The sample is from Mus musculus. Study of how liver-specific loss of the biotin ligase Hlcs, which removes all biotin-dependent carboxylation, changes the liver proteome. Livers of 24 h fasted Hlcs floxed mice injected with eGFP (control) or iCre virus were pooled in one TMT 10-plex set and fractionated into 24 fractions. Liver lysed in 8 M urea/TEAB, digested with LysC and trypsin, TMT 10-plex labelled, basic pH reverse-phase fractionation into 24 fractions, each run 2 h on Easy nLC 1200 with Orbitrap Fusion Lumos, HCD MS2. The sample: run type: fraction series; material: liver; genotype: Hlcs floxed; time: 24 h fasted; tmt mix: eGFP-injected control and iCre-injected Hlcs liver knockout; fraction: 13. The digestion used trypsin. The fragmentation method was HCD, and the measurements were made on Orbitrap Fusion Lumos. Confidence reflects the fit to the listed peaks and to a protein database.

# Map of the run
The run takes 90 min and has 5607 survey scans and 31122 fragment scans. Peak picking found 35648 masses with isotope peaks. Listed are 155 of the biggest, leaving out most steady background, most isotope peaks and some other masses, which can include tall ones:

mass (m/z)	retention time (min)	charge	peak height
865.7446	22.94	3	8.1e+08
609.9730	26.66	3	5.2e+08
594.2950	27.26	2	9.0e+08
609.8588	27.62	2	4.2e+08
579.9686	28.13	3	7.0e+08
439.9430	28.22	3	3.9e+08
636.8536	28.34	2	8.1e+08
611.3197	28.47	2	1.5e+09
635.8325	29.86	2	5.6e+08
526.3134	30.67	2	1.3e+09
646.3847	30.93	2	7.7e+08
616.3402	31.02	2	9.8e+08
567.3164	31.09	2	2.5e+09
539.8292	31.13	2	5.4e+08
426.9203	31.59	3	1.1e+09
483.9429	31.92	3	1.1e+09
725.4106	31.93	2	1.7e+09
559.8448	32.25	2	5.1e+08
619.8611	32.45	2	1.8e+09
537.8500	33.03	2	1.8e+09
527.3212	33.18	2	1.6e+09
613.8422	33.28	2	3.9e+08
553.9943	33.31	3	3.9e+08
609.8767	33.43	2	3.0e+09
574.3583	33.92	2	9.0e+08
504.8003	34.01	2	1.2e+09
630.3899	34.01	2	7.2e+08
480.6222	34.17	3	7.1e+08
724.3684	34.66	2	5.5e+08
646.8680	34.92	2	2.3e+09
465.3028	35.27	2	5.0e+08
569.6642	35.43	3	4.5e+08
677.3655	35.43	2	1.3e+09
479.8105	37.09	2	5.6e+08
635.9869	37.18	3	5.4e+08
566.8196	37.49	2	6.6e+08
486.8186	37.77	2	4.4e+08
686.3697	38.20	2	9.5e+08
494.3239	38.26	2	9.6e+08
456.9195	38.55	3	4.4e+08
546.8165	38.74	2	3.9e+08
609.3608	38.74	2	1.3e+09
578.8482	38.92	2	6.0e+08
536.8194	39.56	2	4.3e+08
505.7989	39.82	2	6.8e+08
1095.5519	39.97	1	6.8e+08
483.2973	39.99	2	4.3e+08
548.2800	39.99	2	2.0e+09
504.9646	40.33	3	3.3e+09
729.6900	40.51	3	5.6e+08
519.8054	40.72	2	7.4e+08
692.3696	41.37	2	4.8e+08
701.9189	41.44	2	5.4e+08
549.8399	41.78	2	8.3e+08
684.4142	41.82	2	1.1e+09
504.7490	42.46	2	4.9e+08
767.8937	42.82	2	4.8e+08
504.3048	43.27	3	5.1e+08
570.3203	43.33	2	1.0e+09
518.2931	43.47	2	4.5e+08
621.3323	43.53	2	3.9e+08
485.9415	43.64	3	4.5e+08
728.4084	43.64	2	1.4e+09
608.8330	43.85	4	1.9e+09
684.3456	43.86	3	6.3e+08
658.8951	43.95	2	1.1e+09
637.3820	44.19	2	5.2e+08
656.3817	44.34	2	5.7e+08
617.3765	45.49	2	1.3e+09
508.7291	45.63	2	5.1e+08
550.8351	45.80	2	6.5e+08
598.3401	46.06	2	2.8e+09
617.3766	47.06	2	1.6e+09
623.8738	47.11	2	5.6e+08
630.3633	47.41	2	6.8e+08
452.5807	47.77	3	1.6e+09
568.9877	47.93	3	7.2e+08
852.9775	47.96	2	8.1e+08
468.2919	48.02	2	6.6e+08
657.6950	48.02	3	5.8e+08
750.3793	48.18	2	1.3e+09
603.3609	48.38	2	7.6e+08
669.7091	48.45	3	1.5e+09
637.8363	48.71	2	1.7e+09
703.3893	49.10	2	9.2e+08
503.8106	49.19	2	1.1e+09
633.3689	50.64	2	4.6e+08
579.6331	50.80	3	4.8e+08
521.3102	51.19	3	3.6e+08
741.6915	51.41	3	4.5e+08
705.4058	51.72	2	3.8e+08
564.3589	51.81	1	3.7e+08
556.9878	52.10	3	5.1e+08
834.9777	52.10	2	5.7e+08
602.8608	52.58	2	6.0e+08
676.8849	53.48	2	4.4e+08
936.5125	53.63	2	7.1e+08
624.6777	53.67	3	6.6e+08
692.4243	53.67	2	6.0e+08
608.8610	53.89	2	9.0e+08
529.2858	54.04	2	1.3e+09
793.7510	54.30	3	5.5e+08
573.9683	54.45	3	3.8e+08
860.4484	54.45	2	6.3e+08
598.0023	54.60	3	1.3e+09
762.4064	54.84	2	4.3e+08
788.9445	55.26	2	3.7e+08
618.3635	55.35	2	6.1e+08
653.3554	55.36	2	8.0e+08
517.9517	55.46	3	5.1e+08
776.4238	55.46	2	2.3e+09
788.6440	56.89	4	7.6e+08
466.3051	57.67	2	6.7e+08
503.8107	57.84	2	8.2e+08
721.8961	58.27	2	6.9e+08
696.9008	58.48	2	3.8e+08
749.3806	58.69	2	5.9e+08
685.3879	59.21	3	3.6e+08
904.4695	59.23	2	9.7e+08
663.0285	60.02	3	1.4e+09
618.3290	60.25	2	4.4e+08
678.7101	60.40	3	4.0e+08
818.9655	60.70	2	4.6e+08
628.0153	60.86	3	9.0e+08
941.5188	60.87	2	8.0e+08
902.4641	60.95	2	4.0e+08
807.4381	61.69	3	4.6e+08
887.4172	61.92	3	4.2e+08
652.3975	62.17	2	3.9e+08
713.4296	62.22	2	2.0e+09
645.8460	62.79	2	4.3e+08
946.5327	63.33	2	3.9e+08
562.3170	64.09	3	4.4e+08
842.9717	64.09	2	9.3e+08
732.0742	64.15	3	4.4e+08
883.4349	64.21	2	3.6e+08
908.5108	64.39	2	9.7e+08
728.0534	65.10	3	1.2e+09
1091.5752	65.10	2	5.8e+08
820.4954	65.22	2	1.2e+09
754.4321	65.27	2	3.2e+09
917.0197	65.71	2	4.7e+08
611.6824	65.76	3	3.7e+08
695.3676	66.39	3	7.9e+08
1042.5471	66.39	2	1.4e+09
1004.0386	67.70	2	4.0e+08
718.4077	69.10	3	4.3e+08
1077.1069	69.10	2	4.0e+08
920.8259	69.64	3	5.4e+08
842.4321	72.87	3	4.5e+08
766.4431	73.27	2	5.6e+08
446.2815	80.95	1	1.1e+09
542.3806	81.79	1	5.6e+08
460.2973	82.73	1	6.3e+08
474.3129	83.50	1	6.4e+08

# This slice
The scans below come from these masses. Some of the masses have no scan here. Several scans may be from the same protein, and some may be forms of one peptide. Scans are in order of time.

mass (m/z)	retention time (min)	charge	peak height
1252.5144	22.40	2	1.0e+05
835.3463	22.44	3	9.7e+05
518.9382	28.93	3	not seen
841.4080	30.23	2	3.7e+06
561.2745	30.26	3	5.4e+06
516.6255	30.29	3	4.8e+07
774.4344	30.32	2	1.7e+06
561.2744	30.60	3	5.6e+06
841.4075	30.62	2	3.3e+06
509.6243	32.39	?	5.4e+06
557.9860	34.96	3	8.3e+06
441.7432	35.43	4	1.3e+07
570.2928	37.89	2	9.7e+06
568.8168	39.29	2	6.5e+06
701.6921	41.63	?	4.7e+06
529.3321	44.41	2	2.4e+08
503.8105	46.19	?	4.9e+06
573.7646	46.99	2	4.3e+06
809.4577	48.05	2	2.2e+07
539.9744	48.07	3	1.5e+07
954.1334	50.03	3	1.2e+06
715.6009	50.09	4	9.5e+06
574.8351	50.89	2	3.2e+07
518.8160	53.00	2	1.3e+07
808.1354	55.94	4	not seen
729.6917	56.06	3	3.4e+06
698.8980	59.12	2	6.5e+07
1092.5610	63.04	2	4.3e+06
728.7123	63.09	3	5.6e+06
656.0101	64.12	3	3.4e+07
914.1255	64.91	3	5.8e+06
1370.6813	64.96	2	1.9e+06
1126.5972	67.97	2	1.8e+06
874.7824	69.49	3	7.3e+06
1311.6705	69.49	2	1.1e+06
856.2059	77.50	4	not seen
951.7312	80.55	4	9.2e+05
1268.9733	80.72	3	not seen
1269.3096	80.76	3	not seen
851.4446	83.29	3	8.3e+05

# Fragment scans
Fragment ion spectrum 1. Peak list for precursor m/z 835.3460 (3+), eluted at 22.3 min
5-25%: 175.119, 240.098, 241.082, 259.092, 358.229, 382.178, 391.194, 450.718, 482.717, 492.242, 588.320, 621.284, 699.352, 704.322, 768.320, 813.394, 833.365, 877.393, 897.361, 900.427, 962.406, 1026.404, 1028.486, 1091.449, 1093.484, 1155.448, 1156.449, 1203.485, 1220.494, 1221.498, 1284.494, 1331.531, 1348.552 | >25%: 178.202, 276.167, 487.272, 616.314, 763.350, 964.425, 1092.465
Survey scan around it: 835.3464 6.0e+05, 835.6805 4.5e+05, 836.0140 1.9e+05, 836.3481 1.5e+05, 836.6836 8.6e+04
Rank 1: (+229.16)-QEEM(+15.99)NSQQEEEEM(+15.99)ETDTR (0.99)
Identified fragments: 175.119 y1, 276.167 y2, 391.194 y3, 492.242 y4, 621.284 y5, 768.320 y6, 897.361 y7, 1026.404 y8, 1155.448 y9, 1284.494 y10, 358.229 b1, 487.272 b2, 616.314 b3, 763.350 b4, 877.393 b5, 964.425 b6, 704.322 y6-CH4SO, 833.365 y7-CH4SO, 962.406 y8-CH4SO, 1091.449 y9-CH4SO, 1220.494 y10-CH4SO, 1348.552 y11-CH4SO, 699.352 b4-CH4SO, 813.394 b5-CH4SO, 900.427 b6-CH4SO, 1028.486 b7-CH4SO, 588.320 a3, 241.082 internal EE-H2O, 259.092 internal EE, 1156.449 y9 isotope, 1221.498 y10-CH4SO isotope

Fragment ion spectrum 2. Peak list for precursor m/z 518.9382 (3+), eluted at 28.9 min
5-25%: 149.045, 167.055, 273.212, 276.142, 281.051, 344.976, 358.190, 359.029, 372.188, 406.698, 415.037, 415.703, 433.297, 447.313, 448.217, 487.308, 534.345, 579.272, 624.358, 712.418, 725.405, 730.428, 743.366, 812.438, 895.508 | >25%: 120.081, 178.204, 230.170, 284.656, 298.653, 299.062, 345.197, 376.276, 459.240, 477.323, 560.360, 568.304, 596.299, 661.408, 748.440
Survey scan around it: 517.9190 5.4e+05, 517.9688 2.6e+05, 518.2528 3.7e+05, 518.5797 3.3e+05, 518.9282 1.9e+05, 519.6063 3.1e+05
Rank 1: (+229.16)-N(+0.98)NHFSTM(+15.99)TK(+229.16) (0.98)
Identified fragments: 376.276 y1, 477.323 y2, 624.358 y3, 725.405 y4, 812.438 y5, 345.197 b1, 459.240 b2, 596.299 b3, 298.653 b3²⁺, 743.366 b4, 372.188 b4²⁺, 415.703 b5²⁺, 560.360 y3-CH4SO, 661.408 y4-CH4SO, 748.440 y5-CH4SO, 895.508 y6-CH4SO, 579.272 b3-NH3, 406.698 b5-H2O²⁺, 568.304 a3, 120.081 imm(F), 230.170 tag ion

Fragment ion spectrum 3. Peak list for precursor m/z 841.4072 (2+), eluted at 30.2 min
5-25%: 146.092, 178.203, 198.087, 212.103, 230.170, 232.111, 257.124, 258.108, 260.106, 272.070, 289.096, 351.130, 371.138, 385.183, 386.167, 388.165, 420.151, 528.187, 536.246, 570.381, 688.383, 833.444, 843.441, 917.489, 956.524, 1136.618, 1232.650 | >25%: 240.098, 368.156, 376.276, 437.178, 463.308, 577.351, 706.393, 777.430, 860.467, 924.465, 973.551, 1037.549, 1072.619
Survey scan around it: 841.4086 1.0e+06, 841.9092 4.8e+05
Rank 1: EQQC(+57.02)VIM(+15.99)AENSK(+229.16) (0.99)
Identified fragments: 376.276 y1, 463.308 y2, 577.351 y3, 706.393 y4, 777.430 y5, 924.465 y6, 1037.549 y7, 1136.618 y8, 258.108 b2, 386.167 b3, 688.383 y4-H2O, 860.467 y6-CH4SO, 973.551 y7-CH4SO, 1072.619 y8-CH4SO, 1232.650 y9-CH4SO, 240.098 b2-H2O, 368.156 b3-H2O, 528.187 b4-H2O, 232.111 internal C(+57.02)V-CO, 257.124 internal QQ, 260.106 internal C(+57.02)V, 289.096 internal QC(+57.02), 388.165 internal QC(+57.02)V, 230.170 tag ion

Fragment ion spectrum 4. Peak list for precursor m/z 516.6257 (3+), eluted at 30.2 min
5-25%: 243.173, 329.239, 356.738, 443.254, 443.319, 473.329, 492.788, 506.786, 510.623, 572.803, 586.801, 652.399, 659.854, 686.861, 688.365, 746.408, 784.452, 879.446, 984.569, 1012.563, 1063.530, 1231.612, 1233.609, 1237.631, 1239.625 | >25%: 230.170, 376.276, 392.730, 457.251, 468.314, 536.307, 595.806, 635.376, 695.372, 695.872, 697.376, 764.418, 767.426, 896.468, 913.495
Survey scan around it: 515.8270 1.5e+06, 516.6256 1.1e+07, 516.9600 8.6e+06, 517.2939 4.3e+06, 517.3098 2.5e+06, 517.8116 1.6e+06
Rank 1: (+229.16)-VRPSDEVC(+57.02)K(+229.16) (0.99)
Identified fragments: 376.276 y1, 536.307 y2, 635.376 y3, 764.418 y4, 879.446 y5, 1063.530 y7, 329.239 b1, 243.173 b2²⁺, 784.452 b5, 392.730 b5²⁺, 913.495 b6, 457.251 b6²⁺, 1012.563 b7, 506.786 b7²⁺, 586.801 b8²⁺, 746.408 y4-H2O, 468.314 b2-NH3, 652.399 b4-NH3, 767.426 b5-NH3, 896.468 b6-NH3, 984.569 a7, 510.623 precursor-H2O³⁺, 230.170 tag ion

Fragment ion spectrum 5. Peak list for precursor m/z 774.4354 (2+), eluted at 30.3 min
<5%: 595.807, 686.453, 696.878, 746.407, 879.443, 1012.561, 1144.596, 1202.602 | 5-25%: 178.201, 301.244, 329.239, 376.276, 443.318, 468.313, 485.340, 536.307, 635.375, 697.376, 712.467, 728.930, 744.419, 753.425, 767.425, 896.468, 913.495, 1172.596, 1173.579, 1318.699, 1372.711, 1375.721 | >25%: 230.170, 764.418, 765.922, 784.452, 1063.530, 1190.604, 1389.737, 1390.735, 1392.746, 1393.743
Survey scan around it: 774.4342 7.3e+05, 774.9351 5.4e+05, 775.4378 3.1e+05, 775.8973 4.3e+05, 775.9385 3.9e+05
The same neutral mass as scan 4, at another charge and at about the same time. The peaks in common include that scan's b6, b7, y1, y2, y3, y4, y5 and y7.
Rank 1: (+229.16)-VRPSDEVC(+57.02)K(+229.16) (0.99)
Identified fragments: 376.276 y1, 536.307 y2, 635.375 y3, 764.418 y4, 879.443 y5, 1063.530 y7, 329.239 b1, 485.340 b2, 784.452 b5, 913.495 b6, 1012.561 b7, 1172.596 b8, 746.407 y4-H2O, 1202.602 y8-NH3, 468.313 b2-NH3, 767.425 b5-NH3, 896.468 b6-NH3, 301.244 a1, 1144.596 a8, 765.922 precursor-NH3²⁺, 230.170 tag ion

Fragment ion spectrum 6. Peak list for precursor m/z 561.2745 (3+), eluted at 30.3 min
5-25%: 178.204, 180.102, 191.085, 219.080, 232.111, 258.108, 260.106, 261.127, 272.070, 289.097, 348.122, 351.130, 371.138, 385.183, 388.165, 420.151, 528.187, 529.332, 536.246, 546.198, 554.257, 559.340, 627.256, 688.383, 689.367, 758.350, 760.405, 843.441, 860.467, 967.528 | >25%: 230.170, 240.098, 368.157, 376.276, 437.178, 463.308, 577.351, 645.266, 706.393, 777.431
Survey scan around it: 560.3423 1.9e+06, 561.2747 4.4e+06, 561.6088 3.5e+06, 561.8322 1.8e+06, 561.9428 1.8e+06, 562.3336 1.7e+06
Same neutral mass as scan 3, at another charge and at about the same time. Recurring here: that scan's b2, y1, y2, y3, y4 and y5.
Rank 1: EQQC(+57.02)VIM(+15.99)AENSK(+229.16) (0.99)
Identified fragments: 376.276 y1, 463.308 y2, 577.351 y3, 706.393 y4, 777.431 y5, 258.108 b2, 546.198 b4, 645.266 b5, 758.350 b6, 559.340 y3-H2O, 688.383 y4-H2O, 689.367 y4-NH3, 760.405 y5-NH3, 860.467 y6-CH4SO, 240.098 b2-H2O, 368.157 b3-H2O, 528.187 b4-H2O, 627.256 b5-H2O, 191.085 internal M(+15.99)A-CO, 219.080 internal M(+15.99)A, 232.111 internal C(+57.02)V-CO, 260.106 internal C(+57.02)V, 261.127 internal IM(+15.99), 289.097 internal QC(+57.02), 348.122 internal M(+15.99)AE, 388.165 internal QC(+57.02)V, 230.170 tag ion

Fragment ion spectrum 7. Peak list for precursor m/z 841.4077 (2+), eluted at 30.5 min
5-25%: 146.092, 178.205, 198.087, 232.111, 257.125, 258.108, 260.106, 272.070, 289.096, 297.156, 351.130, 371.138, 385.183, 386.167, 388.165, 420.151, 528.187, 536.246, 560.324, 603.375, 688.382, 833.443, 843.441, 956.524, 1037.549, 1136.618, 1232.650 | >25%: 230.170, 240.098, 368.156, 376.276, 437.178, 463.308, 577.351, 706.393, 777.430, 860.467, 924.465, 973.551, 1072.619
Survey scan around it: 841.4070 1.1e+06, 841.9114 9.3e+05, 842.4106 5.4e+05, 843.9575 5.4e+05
The same neutral mass as scan 6, at another charge and at about the same time. Shared peaks include that scan's b2, y1, y2, y3, y4 and y5.
Rank 1: EQQC(+57.02)VIM(+15.99)AENSK(+229.16) (0.99)
Identified fragments: 376.276 y1, 463.308 y2, 577.351 y3, 706.393 y4, 777.430 y5, 924.465 y6, 1037.549 y7, 1136.618 y8, 258.108 b2, 386.167 b3, 560.324 y3-NH3, 688.382 y4-H2O, 860.467 y6-CH4SO, 973.551 y7-CH4SO, 1072.619 y8-CH4SO, 1232.650 y9-CH4SO, 240.098 b2-H2O, 368.156 b3-H2O, 528.187 b4-H2O, 232.111 internal C(+57.02)V-CO, 257.125 internal QQ, 260.106 internal C(+57.02)V, 289.096 internal QC(+57.02), 388.165 internal QC(+57.02)V, 230.170 tag ion

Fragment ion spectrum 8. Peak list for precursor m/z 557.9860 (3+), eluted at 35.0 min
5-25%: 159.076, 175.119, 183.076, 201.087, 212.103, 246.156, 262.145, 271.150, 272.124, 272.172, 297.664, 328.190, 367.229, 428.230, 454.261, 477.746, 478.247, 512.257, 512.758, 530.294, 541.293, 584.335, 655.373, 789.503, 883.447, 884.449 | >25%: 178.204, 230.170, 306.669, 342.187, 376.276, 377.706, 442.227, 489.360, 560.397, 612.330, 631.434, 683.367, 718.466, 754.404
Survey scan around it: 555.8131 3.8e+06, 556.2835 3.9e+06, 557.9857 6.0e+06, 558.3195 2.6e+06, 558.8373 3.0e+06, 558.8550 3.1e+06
Rank 1: (+229.16)-HSSAAAEASAALK(+229.16) (0.99)
Identified fragments: 376.276 y1, 489.360 y2, 560.397 y3, 631.434 y4, 718.466 y5, 789.503 y6, 367.229 b1, 454.261 b2, 541.293 b3, 271.150 b3²⁺, 612.330 b4, 306.669 b4²⁺, 683.367 b5, 342.187 b5²⁺, 754.404 b6, 377.706 b6²⁺, 883.447 b7, 442.227 b7²⁺, 477.746 b8²⁺, 262.145 b3-H2O²⁺, 297.664 b4-H2O²⁺, 512.257 b9-H2O²⁺, 584.335 a4, 655.373 a5, 159.076 internal SA, 183.076 internal AE-H2O, 201.087 internal AE, 272.124 internal AAE, 230.170 tag ion, 478.247 b8²⁺ isotope

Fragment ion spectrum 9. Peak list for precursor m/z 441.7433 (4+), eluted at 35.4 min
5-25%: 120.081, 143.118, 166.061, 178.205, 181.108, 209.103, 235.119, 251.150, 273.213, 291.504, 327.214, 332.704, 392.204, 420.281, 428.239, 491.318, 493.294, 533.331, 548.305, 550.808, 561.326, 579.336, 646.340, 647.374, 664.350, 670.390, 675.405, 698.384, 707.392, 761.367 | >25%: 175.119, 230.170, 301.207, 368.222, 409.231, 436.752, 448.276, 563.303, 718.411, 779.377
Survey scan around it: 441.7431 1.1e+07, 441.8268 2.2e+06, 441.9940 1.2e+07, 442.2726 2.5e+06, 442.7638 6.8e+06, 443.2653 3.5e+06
Rank 1: (+229.16)-AFDTDIHAVRPHR (0.99)
Identified fragments: 175.119 y1, 409.231 y3, 332.704 y5²⁺, 368.222 y6²⁺, 436.752 y7²⁺, 291.504 y7³⁺, 493.294 y8²⁺, 550.808 y9²⁺, 301.207 b1, 448.276 b2, 563.303 b3, 664.350 b4, 779.377 b5, 392.204 y3-NH3, 548.305 y4-NH3, 647.374 y5-NH3, 718.411 y6-NH3, 428.239 y7-NH3²⁺, 646.340 b4-H2O, 761.367 b5-H2O, 273.213 a1, 420.281 a2, 181.108 internal HA-CO, 209.103 internal HA, 235.119 internal PH, 251.150 internal IH, 327.214 internal AVR, 120.081 imm(F), 230.170 tag ion

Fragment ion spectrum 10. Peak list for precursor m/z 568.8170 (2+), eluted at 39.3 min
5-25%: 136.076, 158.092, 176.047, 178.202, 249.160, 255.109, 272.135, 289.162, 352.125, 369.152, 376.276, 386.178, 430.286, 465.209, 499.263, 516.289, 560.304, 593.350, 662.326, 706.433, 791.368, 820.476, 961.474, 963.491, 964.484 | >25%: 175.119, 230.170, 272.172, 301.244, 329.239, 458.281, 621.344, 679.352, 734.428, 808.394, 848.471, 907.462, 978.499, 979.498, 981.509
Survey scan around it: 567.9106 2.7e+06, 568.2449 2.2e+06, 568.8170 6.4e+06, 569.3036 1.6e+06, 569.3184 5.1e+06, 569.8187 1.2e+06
Rank 1: (+229.16)-VEYLNNR (0.99)
Identified fragments: 175.119 y1, 289.162 y2, 516.289 y4, 679.352 y5, 808.394 y6, 329.239 b1, 458.281 b2, 621.344 b3, 734.428 b4, 848.471 b5, 158.092 y1-NH3, 272.135 y2-NH3, 386.178 y3-NH3, 499.263 y4-NH3, 662.326 y5-NH3, 791.368 y6-NH3, 301.244 a1, 430.286 a2, 593.350 a3, 706.433 a4, 820.476 a5, 560.304 precursor-NH3²⁺, 136.076 imm(Y), 230.170 tag ion

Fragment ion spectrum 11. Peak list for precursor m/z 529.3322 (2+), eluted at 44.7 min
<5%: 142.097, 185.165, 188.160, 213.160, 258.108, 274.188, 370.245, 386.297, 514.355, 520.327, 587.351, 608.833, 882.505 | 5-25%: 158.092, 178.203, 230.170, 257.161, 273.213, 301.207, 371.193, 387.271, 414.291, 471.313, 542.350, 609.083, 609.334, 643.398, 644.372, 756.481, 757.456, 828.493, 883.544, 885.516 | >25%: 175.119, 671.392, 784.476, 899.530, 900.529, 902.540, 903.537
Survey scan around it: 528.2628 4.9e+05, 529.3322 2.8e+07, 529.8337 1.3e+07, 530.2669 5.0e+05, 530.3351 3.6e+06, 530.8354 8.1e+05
Rank 1: (+229.16)-ALGAEIVR (0.99)
Identified fragments: 175.119 y1, 274.188 y2, 387.271 y3, 587.351 y5, 644.372 y6, 757.456 y7, 301.207 b1, 414.291 b2, 471.313 b3, 542.350 b4, 671.392 b5, 784.476 b6, 883.544 b7, 158.092 y1-NH3, 257.161 y2-NH3, 370.245 y3-NH3, 273.213 a1, 386.297 a2, 514.355 a4, 643.398 a5, 756.481 a6, 520.327 precursor-H2O²⁺, 185.165 internal IV-CO, 213.160 internal IV, 258.108 internal GAE, 371.193 internal LGAE, 230.170 tag ion

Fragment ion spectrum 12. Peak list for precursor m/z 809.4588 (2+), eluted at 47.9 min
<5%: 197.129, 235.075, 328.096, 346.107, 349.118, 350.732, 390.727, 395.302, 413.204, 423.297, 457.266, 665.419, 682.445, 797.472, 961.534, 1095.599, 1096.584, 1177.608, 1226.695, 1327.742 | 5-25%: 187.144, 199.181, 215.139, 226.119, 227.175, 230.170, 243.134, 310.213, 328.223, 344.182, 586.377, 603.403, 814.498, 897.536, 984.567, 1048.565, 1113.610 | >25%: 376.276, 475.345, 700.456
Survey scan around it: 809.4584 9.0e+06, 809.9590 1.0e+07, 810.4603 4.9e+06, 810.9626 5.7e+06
Rank 1: ILTLESM(+15.99)NPQVK(+229.16) (0.99)
Identified fragments: 376.276 y1, 475.345 y2, 603.403 y3, 700.456 y4, 814.498 y5, 961.534 y6, 1048.565 y7, 1177.608 y8, 227.175 b2, 328.223 b3, 586.377 y3-NH3, 682.445 y4-H2O, 797.472 y5-NH3, 897.536 y6-CH4SO, 984.567 y7-CH4SO, 1113.610 y8-CH4SO, 1226.695 y9-CH4SO, 1327.742 y10-CH4SO, 310.213 b3-H2O, 423.297 b4-H2O, 199.181 a2, 187.144 internal LT-CO, 197.129 internal LT-H2O, 215.139 internal LT, 226.119 internal PQ, 235.075 internal SM(+15.99), 243.134 internal LE, 344.182 internal TLE, 349.118 internal SM(+15.99)N, 457.266 internal LTLE, 230.170 tag ion

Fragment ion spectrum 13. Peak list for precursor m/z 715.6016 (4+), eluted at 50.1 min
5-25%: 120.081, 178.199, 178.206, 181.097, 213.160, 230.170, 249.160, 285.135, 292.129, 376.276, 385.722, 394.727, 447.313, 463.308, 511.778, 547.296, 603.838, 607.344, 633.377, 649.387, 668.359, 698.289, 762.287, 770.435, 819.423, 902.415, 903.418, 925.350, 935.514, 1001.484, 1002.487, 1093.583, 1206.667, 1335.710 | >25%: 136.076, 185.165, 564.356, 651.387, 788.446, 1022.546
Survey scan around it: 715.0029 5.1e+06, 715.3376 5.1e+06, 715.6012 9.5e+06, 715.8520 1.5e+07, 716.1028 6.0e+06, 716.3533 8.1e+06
Rank 1: VLYQM(+15.99)GHEYSSNVELASFHSTSK(+229.16) (0.95)
Identified fragments: 376.276 y1, 463.308 y2, 564.356 y3, 651.387 y4, 788.446 y5, 394.727 y5²⁺, 935.514 y6, 1022.546 y7, 511.778 y7²⁺, 1093.583 y8, 547.296 y8²⁺, 1206.667 y9, 603.838 y9²⁺, 1335.710 y10, 668.359 y10²⁺, 213.160 b2, 633.377 y4-H2O, 770.435 y5-H2O, 385.722 y5-H2O²⁺, 185.165 a2, 285.135 internal FH, 292.129 internal YQ, 120.081 imm(F), 136.076 imm(Y), 230.170 tag ion

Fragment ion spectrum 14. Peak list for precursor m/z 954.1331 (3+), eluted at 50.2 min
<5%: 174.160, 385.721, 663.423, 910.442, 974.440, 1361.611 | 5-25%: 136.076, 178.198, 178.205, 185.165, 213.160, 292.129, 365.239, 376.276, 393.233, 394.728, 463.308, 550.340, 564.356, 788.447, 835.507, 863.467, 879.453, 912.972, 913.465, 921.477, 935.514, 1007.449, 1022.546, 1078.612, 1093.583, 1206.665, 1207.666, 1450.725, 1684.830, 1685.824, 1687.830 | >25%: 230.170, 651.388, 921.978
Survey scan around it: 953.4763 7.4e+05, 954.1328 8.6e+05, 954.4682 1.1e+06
Relative to scan 13, the neutral mass is about 1.00 Da heavier. The peaks in common include scan 13's y3, y4, y5, y5²⁺, y6, y7, y8 and y9.
Rank 1: (+229.16)-YQMGHEYSSNVELASFHSTSK(+229.16) (0.99)
Identified fragments: 376.276 y1, 463.308 y2, 564.356 y3, 651.388 y4, 788.447 y5, 394.728 y5²⁺, 935.514 y6, 1022.546 y7, 1093.583 y8, 1206.665 y9, 393.233 b1, 385.721 y5-H2O²⁺, 365.239 a1, 136.076 imm(Y), 230.170 tag ion, 1207.666 y9 isotope

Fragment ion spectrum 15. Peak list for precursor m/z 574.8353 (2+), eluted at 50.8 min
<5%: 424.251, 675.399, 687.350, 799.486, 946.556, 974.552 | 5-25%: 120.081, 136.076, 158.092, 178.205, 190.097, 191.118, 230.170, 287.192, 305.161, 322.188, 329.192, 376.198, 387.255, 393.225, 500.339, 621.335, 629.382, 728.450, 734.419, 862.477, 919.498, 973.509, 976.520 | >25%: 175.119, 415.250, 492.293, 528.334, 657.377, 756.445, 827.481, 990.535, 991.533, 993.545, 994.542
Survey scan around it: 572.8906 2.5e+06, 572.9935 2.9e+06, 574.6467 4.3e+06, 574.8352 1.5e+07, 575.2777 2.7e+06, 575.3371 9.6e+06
Rank 1: (+229.16)-GQIEVAFR (0.99)
Identified fragments: 175.119 y1, 322.188 y2, 393.225 y3, 492.293 y4, 621.335 y5, 734.419 y6, 862.477 y7, 287.192 b1, 415.250 b2, 528.334 b3, 657.377 b4, 756.445 b5, 827.481 b6, 974.552 b7, 158.092 y1-NH3, 305.161 y2-NH3, 376.198 y3-NH3, 387.255 a2, 500.339 a3, 629.382 a4, 728.450 a5, 799.486 a6, 946.556 a7, 120.081 imm(F), 230.170 tag ion

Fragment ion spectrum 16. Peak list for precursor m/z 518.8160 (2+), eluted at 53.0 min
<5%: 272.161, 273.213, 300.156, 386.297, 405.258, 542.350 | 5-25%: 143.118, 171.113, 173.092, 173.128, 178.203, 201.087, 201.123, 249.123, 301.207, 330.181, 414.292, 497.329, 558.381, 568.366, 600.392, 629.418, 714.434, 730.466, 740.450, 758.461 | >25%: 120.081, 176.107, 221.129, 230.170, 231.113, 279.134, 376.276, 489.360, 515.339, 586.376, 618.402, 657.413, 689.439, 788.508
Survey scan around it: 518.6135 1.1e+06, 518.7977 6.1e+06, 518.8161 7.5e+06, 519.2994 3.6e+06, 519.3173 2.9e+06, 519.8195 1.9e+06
Rank 1: FTVAELK(+229.16) (0.99)
Identified fragments: 376.276 y1, 489.360 y2, 618.402 y3, 689.439 y4, 788.508 y5, 249.123 b2, 600.392 y3-H2O, 231.113 b2-H2O, 330.181 b3-H2O, 221.129 a2, 143.118 internal VA-CO, 171.113 internal VA, 173.092 internal AE-CO, 173.128 internal TV-CO, 201.087 internal AE, 201.123 internal TV, 272.161 internal TVA, 300.156 internal VAE, 120.081 imm(F), 230.170 tag ion

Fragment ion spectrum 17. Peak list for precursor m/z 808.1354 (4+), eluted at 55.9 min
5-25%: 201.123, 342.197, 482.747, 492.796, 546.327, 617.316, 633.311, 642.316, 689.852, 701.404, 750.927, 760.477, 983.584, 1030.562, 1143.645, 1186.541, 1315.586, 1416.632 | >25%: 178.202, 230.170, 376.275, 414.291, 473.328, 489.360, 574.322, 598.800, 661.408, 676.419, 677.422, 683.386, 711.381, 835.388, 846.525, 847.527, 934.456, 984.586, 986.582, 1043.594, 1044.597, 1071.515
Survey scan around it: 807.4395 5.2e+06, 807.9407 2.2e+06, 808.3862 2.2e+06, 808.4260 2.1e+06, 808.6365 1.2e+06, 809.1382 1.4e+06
Rank 1: (+229.16)-ALC(+57.02)HPSSVDSLSTSAATEDHVSMGGWAAR (0.90)
Identified fragments: 617.316 y6, 835.388 y8, 934.456 y9, 1071.515 y10, 1186.541 y11, 1315.586 y12, 1416.632 y13, 414.291 b2, 574.322 b3, 711.381 b4, 598.800 b9²⁺, 642.316 b10²⁺, 482.747 b7-H2O²⁺, 633.311 b10-H2O²⁺, 689.852 b11-H2O²⁺, 546.327 a3, 683.386 a4, 230.170 tag ion

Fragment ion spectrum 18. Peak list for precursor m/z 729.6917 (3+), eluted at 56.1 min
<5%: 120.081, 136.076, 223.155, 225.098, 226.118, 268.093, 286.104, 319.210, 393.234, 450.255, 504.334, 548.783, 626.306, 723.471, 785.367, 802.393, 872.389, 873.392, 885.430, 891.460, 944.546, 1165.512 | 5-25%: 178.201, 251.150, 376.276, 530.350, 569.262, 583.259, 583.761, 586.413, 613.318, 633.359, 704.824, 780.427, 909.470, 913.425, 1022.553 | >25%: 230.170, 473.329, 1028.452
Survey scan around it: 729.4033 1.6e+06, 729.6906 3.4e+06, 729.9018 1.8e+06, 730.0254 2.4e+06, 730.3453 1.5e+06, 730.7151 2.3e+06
Rank 1: (+229.16)-YGYDGQDHLEFC(+57.02)PK(+229.16) (0.99)
Identified fragments: 376.276 y1, 473.329 y2, 633.359 y3, 780.427 y4, 909.470 y5, 1022.553 y6, 393.234 b1, 450.255 b2, 613.318 b3, 785.367 b5, 913.425 b6, 1028.452 b7, 1165.512 b8, 583.259 b8²⁺, 891.460 y5-H2O, 885.430 a6, 223.155 internal HL-CO, 251.150 internal HL, 120.081 imm(F), 136.076 imm(Y), 230.170 tag ion, 583.761 b8²⁺ isotope

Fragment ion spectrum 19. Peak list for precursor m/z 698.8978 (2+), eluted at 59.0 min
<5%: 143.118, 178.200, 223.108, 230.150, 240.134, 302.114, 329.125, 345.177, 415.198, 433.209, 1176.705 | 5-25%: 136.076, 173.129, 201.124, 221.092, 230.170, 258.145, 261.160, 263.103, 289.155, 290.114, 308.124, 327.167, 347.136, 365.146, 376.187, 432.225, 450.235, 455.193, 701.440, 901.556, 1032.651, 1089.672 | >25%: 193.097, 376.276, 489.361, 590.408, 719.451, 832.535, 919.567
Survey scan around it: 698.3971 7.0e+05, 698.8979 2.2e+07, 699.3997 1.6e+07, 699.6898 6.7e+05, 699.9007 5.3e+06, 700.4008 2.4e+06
Rank 1: GYSGISLETLK(+229.16) (0.99)
Identified fragments: 376.276 y1, 489.361 y2, 590.408 y3, 719.451 y4, 832.535 y5, 919.567 y6, 1032.651 y7, 1089.672 y8, 1176.705 y9, 221.092 b2, 308.124 b3, 365.146 b4, 701.440 y4-H2O, 901.556 y6-H2O, 290.114 b3-H2O, 347.136 b4-H2O, 193.097 a2, 173.129 internal IS-CO, 201.124 internal IS, 240.134 internal SGI-H2O, 258.145 internal SGI, 345.177 internal SGIS, 136.076 imm(Y), 230.170 tag ion

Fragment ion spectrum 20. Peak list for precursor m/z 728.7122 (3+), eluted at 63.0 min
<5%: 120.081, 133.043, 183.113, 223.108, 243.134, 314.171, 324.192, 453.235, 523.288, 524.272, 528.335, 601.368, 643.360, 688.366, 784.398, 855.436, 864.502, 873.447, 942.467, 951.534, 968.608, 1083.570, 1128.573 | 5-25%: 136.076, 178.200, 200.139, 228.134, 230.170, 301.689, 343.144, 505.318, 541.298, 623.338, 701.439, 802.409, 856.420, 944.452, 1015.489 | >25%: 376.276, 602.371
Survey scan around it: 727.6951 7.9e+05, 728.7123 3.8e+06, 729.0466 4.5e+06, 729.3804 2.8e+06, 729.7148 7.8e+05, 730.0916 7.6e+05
Rank 1: QVIEAFNASC(+57.02)LSYVPEK(+229.16) (0.99)
Identified fragments: 376.276 y1, 505.318 y2, 602.371 y3, 301.689 y3²⁺, 701.439 y4, 864.502 y5, 951.534 y6, 228.134 b2, 541.298 b5, 688.366 b6, 802.409 b7, 873.447 b8, 324.192 b3-NH3, 453.235 b4-NH3, 523.288 b5-H2O, 524.272 b5-NH3, 784.398 b7-H2O, 855.436 b8-H2O, 856.420 b8-NH3, 942.467 b9-H2O, 200.139 a2, 243.134 internal IE, 314.171 internal IEA, 120.081 imm(F), 133.043 imm(C(cam)), 136.076 imm(Y), 230.170 tag ion

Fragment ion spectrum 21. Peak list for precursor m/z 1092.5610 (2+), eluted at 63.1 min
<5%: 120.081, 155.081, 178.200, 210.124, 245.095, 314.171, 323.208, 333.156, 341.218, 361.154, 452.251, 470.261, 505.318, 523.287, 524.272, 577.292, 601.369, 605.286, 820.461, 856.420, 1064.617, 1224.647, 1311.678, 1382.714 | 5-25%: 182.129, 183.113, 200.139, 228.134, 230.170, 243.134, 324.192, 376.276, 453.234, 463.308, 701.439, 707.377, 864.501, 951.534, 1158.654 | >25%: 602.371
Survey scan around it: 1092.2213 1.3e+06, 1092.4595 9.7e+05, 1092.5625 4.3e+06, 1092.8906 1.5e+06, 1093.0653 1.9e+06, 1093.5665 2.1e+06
Same neutral mass as scan 20, in a different charge state and at about the same time. The peaks in common include that scan's b2, y1, y2, y3, y4, y5 and y6.
Rank 1: QVIEAFNASC(+57.02)LSYVPEK(+229.16) (0.99)
Identified fragments: 376.276 y1, 505.318 y2, 602.371 y3, 701.439 y4, 864.501 y5, 951.534 y6, 1064.617 y7, 1224.647 y8, 1311.678 y9, 1382.714 y10, 228.134 b2, 341.218 b3, 470.261 b4, 210.124 b2-H2O, 323.208 b3-H2O, 324.192 b3-NH3, 452.251 b4-H2O, 453.234 b4-NH3, 523.287 b5-H2O, 524.272 b5-NH3, 856.420 b8-NH3, 200.139 a2, 243.134 internal IE, 314.171 internal IEA, 333.156 internal AFN, 361.154 internal SC(+57.02)L, 120.081 imm(F), 230.170 tag ion

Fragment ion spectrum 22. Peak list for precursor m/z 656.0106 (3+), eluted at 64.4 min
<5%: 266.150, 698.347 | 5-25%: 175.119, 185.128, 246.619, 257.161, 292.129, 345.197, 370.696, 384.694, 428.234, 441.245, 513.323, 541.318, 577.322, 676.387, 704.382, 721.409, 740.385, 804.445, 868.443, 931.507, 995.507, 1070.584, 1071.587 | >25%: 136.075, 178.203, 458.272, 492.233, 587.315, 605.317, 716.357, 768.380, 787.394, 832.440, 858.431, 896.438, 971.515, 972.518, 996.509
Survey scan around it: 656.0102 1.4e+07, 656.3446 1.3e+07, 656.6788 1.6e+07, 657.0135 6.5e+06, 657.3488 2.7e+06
Rank 1: (+229.16)-DM(+15.99)LYQVLAAEEPSVR (0.99)
Identified fragments: 175.119 y1, 458.272 y4, 587.315 y5, 716.357 y6, 787.394 y7, 858.431 y8, 971.515 y9, 1070.584 y10, 345.197 b1, 492.233 b2, 605.317 b3, 768.380 b4, 896.438 b5, 995.507 b6, 257.161 y2-NH3, 441.245 y4-NH3, 698.347 y6-H2O, 428.234 b2-CH4SO, 541.318 b3-CH4SO, 704.382 b4-CH4SO, 832.440 b5-CH4SO, 931.507 b6-CH4SO, 577.322 a3, 740.385 a4, 868.443 a5, 185.128 internal LA, 292.129 internal YQ, 136.075 imm(Y), 972.518 y9 isotope, 996.509 b6 isotope

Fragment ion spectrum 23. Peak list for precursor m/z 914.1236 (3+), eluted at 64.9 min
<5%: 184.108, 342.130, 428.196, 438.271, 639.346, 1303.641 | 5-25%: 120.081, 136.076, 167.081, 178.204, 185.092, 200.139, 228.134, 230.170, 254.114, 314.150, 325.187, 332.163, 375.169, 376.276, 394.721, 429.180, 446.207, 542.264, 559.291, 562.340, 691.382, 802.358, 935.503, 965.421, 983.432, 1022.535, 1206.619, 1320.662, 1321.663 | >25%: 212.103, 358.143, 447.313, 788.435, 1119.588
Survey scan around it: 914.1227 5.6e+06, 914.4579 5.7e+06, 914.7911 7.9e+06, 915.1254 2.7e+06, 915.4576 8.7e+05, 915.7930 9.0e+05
Rank 1: QVM(+15.99)ALC(+57.02)TYPNLLNSPSFPEDAK(+229.16) (0.99)
Identified fragments: 376.276 y1, 447.313 y2, 562.340 y3, 691.382 y4, 788.435 y5, 394.721 y5²⁺, 935.503 y6, 1022.535 y7, 1119.588 y8, 1206.619 y9, 1320.662 y10, 228.134 b2, 375.169 b3, 446.207 b4, 559.291 b5, 983.432 b8, 1303.641 y10-NH3, 358.143 b3-NH3, 428.196 b4-H2O, 429.180 b4-NH3, 542.264 b5-NH3, 802.358 b7-H2O, 965.421 b8-H2O, 200.139 a2, 167.081 internal SP-H2O, 184.108 internal PN-CO, 185.092 internal SP, 212.103 internal PN, 325.187 internal PNL, 332.163 internal M(+15.99)AL, 342.130 internal PED, 438.271 internal PNLL, 639.346 internal PNLLNS, 120.081 imm(F), 136.076 imm(Y), 230.170 tag ion, 1321.663 y10 isotope

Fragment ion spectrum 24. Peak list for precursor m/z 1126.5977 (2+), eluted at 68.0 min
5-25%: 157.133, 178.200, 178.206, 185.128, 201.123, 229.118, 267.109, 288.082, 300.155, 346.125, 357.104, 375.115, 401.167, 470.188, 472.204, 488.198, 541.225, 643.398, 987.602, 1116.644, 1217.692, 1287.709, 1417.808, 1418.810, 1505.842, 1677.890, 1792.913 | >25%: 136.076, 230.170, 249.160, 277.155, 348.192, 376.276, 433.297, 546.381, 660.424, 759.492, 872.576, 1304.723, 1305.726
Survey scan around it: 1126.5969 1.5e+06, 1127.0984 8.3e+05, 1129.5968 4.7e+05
Rank 1: YIALDGDSLSTEDLVNLGK(+229.16) (0.99)
Identified fragments: 376.276 y1, 433.297 y2, 546.381 y3, 660.424 y4, 759.492 y5, 872.576 y6, 987.602 y7, 1116.644 y8, 1217.692 y9, 1304.723 y10, 1417.808 y11, 277.155 b2, 348.192 b3, 643.398 y4-NH3, 1287.709 y10-NH3, 249.160 a2, 157.133 internal IA-CO, 185.128 internal IA, 201.123 internal SL, 229.118 internal LD, 288.082 internal DGD, 300.155 internal ALD, 346.125 internal TED, 375.115 internal DGDS, 401.167 internal LDGD, 136.076 imm(Y), 230.170 tag ion, 1305.726 y10 isotope, 1418.810 y11 isotope

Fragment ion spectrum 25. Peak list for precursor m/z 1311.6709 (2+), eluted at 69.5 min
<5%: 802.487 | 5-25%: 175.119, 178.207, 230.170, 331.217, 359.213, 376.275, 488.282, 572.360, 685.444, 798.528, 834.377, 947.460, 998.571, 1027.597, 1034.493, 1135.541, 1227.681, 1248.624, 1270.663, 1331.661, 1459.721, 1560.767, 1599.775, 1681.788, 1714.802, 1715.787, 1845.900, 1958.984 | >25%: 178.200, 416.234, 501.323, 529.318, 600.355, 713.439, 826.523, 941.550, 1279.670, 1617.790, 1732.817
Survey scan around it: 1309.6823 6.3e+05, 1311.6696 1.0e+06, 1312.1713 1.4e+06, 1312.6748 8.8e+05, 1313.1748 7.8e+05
Rank 1: (+229.16)-EGLALIN(+0.98)GTQM(+15.99)ITSLGC(+57.02)EALER (0.99)
Identified fragments: 175.119 y1, 488.282 y4, 834.377 y7, 947.460 y8, 1034.493 y9, 1135.541 y10, 1248.624 y11, 1681.788 y15, 359.213 b1, 416.234 b2, 529.318 b3, 600.355 b4, 713.439 b5, 826.523 b6, 941.550 b7, 998.571 b8, 1227.681 b10, 1331.661 y12-CH4SO, 1459.721 y13-CH4SO, 1560.767 y14-CH4SO, 1617.790 y15-CH4SO, 1732.817 y16-CH4SO, 1845.900 y17-CH4SO, 1958.984 y18-CH4SO, 331.217 a1, 501.323 a3, 572.360 a4, 685.444 a5, 798.528 a6, 1279.670 precursor-CH4SO²⁺, 230.170 tag ion

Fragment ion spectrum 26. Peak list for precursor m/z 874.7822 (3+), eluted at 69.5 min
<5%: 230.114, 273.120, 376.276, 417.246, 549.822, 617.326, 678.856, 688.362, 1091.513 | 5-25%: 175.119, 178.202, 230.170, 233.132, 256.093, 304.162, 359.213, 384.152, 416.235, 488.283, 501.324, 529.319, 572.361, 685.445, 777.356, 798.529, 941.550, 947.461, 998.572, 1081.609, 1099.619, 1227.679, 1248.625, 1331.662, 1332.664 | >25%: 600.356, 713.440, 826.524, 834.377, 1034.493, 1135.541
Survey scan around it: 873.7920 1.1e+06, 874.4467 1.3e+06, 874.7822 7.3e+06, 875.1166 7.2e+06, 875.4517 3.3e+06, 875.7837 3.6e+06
Same neutral mass as scan 25, at another charge and at about the same time. The peaks in common include that scan's b10, y1, y4, y7, y8, y9, y10 and y11.
Rank 1: (+229.16)-EGLALIN(+0.98)GTQM(+15.99)ITSLGC(+57.02)EALER (0.99)
Identified fragments: 175.119 y1, 304.162 y2, 417.246 y3, 488.283 y4, 617.326 y5, 777.356 y6, 834.377 y7, 947.461 y8, 1034.493 y9, 1135.541 y10, 1248.625 y11, 359.213 b1, 416.235 b2, 529.319 b3, 600.356 b4, 713.440 b5, 826.524 b6, 941.550 b7, 998.572 b8, 1099.619 b9, 1227.679 b10, 1331.662 y12-CH4SO, 1081.609 b9-H2O, 501.324 a3, 572.361 a4, 685.445 a5, 798.529 a6, 230.114 internal TQ, 230.170 tag ion, 1332.664 y12-CH4SO isotope

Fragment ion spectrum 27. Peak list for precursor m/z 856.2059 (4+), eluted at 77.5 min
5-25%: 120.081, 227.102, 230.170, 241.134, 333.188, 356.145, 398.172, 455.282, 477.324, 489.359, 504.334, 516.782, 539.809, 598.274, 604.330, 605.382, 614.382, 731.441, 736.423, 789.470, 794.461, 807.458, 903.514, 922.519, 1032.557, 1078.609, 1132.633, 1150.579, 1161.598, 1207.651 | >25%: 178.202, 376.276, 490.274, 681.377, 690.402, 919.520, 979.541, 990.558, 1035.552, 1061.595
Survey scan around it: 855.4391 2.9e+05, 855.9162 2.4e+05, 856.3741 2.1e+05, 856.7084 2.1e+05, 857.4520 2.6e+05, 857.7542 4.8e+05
Rank 1: (+229.16)-GPAPELQGVEVALAPEELELDPMAMTQK(+229.16) (0.99)
Identified fragments: 376.276 y1, 504.334 y2, 605.382 y3, 736.423 y4, 807.458 y5, 1035.552 y7, 1150.579 y8, 455.282 b3, 681.377 b5, 794.461 b6, 922.519 b7, 979.541 b8, 1078.609 b9, 1207.651 b10, 227.102 internal PE, 356.145 internal PEE, 598.274 internal PEELE, 230.170 tag ion
Looks chimeric with: (+229.16)-AFLEVNEEGSEAAASTSVVITGR, charge 3, m/z 856.11; its peaks: 333.188 y3, 690.402 b4, 731.441 y7, 789.470 b5, 903.514 b6, 919.520 y9, 990.558 y10, 1032.557 b7, 1061.595 y11, 1132.633 y12, 1161.598 b8

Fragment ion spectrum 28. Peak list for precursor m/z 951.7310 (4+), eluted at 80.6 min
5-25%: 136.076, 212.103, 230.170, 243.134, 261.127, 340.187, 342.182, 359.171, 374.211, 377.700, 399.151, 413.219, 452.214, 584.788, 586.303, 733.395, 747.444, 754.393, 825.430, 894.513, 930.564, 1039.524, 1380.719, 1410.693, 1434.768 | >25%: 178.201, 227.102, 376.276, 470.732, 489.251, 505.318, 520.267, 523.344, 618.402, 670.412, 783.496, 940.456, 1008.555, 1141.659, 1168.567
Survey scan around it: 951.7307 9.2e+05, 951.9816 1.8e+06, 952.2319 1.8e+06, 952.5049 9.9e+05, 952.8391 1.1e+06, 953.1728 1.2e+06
Rank 1: (+229.16)-GSDPPAADVEIEYVTEEPEIYEPNFIFFK(+229.16) (0.99)
Identified fragments: 376.276 y1, 523.344 y2, 670.412 y3, 783.496 y4, 930.564 y5, 1141.659 y7, 489.251 b3, 586.303 b4, 754.393 b6, 825.430 b7, 940.456 b8, 1039.524 b9, 1168.567 b10, 1410.693 b12, 212.103 internal PN, 227.102 internal EP, 243.134 internal EI, 340.187 internal PEI, 359.171 internal PNF, 452.214 internal PPAAD, 136.076 imm(Y), 230.170 tag ion

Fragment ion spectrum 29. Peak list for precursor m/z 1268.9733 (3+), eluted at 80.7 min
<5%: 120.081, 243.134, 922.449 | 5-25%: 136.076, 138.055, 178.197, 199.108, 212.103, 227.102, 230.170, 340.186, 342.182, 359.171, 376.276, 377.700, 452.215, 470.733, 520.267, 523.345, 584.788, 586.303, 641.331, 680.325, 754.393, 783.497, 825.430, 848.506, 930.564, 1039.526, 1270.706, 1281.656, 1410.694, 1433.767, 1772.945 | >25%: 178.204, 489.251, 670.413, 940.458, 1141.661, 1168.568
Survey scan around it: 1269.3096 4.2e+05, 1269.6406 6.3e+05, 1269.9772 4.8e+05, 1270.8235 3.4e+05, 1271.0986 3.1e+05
Rank 1: (+229.16)-GSDPPAADVEIEYVTEEPEIYEPNFIFFK(+229.16) with an M+1 precursor (0.99)
Identified fragments: 376.276 y1, 523.345 y2, 670.413 y3, 783.497 y4, 930.564 y5, 1141.661 y7, 1270.706 y8, 1433.767 y9, 1772.945 y12, 489.251 b3, 586.303 b4, 754.393 b6, 825.430 b7, 940.458 b8, 1039.526 b9, 1168.568 b10, 1281.656 b11, 1410.694 b12, 922.449 b8-H2O, 199.108 internal EP-CO, 212.103 internal PN, 227.102 internal EP, 243.134 internal EI, 340.186 internal PEI, 359.171 internal PNF, 452.215 internal PPAAD, 120.081 imm(F), 136.076 imm(Y), 230.170 tag ion

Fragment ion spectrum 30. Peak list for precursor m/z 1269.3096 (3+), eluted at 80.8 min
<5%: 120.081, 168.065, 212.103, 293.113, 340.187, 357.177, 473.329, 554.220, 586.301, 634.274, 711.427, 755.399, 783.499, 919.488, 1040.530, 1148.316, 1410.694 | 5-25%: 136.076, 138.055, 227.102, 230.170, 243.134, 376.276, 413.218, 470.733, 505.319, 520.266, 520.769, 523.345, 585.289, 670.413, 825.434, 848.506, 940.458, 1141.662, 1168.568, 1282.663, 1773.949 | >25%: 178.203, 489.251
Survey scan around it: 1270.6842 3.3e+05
Rank 1: (+229.16)-GSDPPAADVEIEYVTEEPEIYEPNFIFFK(+229.16) with an M+2 precursor (0.90)
Identified fragments: 376.276 y1, 523.345 y2, 670.413 y3, 783.499 y4, 1141.662 y7, 489.251 b3, 586.301 b4, 825.434 b7, 940.458 b8, 1168.568 b10, 1410.694 b12, 340.187 internal PEI, 357.177 internal AADV, 120.081 imm(F), 136.076 imm(Y), 230.170 tag ion

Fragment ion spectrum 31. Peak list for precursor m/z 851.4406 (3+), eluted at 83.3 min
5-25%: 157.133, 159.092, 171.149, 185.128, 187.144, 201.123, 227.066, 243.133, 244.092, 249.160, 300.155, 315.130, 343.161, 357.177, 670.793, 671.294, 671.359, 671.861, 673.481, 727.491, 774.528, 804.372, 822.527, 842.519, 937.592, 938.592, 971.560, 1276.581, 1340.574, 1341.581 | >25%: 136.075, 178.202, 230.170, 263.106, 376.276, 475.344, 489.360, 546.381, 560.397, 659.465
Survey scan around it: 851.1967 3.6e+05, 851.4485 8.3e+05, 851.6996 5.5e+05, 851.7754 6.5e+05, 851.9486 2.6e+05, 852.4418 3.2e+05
Rank 1: unidentified

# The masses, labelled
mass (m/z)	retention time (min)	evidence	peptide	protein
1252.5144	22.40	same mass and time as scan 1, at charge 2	(+229.16)-QEEM(+15.99)NSQQEEEEM(+15.99)ETDTR	Sf3b2
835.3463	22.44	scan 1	(+229.16)-QEEM(+15.99)NSQQEEEEM(+15.99)ETDTR	Sf3b2
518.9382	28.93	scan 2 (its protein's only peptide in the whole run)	(+229.16)-N(+0.98)NHFSTM(+15.99)TK(+229.16)	Mindy1 (or a close relative) (rests on one peptide)
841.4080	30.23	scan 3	EQQC(+57.02)VIM(+15.99)AENSK(+229.16)	Plg
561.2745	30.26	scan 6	EQQC(+57.02)VIM(+15.99)AENSK(+229.16)	Plg
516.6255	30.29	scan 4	(+229.16)-VRPSDEVC(+57.02)K(+229.16)	Cbs
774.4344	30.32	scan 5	(+229.16)-VRPSDEVC(+57.02)K(+229.16)	Cbs
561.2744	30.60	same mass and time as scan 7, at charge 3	EQQC(+57.02)VIM(+15.99)AENSK(+229.16)	Plg
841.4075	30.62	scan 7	EQQC(+57.02)VIM(+15.99)AENSK(+229.16)	Plg
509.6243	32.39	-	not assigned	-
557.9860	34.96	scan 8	(+229.16)-HSSAAAEASAALK(+229.16)	Gpt2
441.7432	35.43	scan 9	(+229.16)-AFDTDIHAVRPHR	Hal
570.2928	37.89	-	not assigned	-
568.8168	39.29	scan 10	(+229.16)-VEYLNNR	Plg
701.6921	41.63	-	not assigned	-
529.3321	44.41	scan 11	(+229.16)-ALGAEIVR	Cbs
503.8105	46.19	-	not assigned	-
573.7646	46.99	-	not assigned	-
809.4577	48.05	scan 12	ILTLESM(+15.99)NPQVK(+229.16)	Gpt2
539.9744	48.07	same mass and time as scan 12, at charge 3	ILTLESM(+15.99)NPQVK(+229.16)	Gpt2
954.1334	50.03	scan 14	(+229.16)-YQMGHEYSSNVELASFHSTSK(+229.16)	Gpt2
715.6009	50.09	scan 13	VLYQM(+15.99)GHEYSSNVELASFHSTSK(+229.16)	Gpt2
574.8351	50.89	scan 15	(+229.16)-GQIEVAFR	Hal
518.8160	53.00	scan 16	FTVAELK(+229.16)	Sf3b2
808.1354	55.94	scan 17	(+229.16)-ALC(+57.02)HPSSVDSLSTSAATEDHVSMGGWAAR	Hal
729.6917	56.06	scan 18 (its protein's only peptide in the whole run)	(+229.16)-YGYDGQDHLEFC(+57.02)PK(+229.16)	Hfe (rests on one peptide)
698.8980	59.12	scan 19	GYSGISLETLK(+229.16)	Hal
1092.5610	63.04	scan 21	QVIEAFNASC(+57.02)LSYVPEK(+229.16)	Hal
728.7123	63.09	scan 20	QVIEAFNASC(+57.02)LSYVPEK(+229.16)	Hal
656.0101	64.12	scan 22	(+229.16)-DM(+15.99)LYQVLAAEEPSVR	Spr
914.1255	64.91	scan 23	QVM(+15.99)ALC(+57.02)TYPNLLNSPSFPEDAK(+229.16)	Gpt2
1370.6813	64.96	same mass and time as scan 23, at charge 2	QVM(+15.99)ALC(+57.02)TYPNLLNSPSFPEDAK(+229.16)	Gpt2
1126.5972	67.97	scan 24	YIALDGDSLSTEDLVNLGK(+229.16)	Hal
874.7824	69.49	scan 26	(+229.16)-EGLALIN(+0.98)GTQM(+15.99)ITSLGC(+57.02)EALER	Hal
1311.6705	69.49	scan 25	(+229.16)-EGLALIN(+0.98)GTQM(+15.99)ITSLGC(+57.02)EALER	Hal
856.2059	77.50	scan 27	(+229.16)-GPAPELQGVEVALAPEELELDPMAMTQK(+229.16)	Sf3b2
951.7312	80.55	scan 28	(+229.16)-GSDPPAADVEIEYVTEEPEIYEPNFIFFK(+229.16)	Sf3b2
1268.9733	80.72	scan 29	(+229.16)-GSDPPAADVEIEYVTEEPEIYEPNFIFFK(+229.16) with an M+1 precursor	Sf3b2
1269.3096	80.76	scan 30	(+229.16)-GSDPPAADVEIEYVTEEPEIYEPNFIFFK(+229.16) with an M+2 precursor	Sf3b2
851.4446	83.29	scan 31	not assigned	-

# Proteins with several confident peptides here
- Scans 1, 16, 27, 28, 29 and 30: 4 peptides of Splicing factor 3B subunit 2 (Sf3b2, Q3UJB0). These scans cover residues 267-284, 342-370, 443-449 and 799-826 of its 878 residues.
- Scans 3, 6, 7 and 10: 2 peptides of Plasminogen (Plg, P20918). These scans cover residues 70-81 and 734-740 of its 812 residues.
- Scans 4, 5 and 11: 2 peptides of Cystathionine beta-synthase (Cbs, Q91WT9). These scans cover residues 180-187 and 469-477 of its 561 residues.
- Scans 8, 12, 13, 14 and 23: 5 peptides of Alanine aminotransferase 2 (Gpt2, Q8BGT5). These scans cover residues 24-36, 47-58, 111-132 and 318-340 of its 522 residues.
- Scans 9, 15, 17, 19, 20, 21, 24, 25 and 26: 7 peptides of Histidine ammonia-lyase (Hal, P35492). These scans cover residues 113-131, 221-248, 301-322, 347-367 and 512-540 of its 657 residues.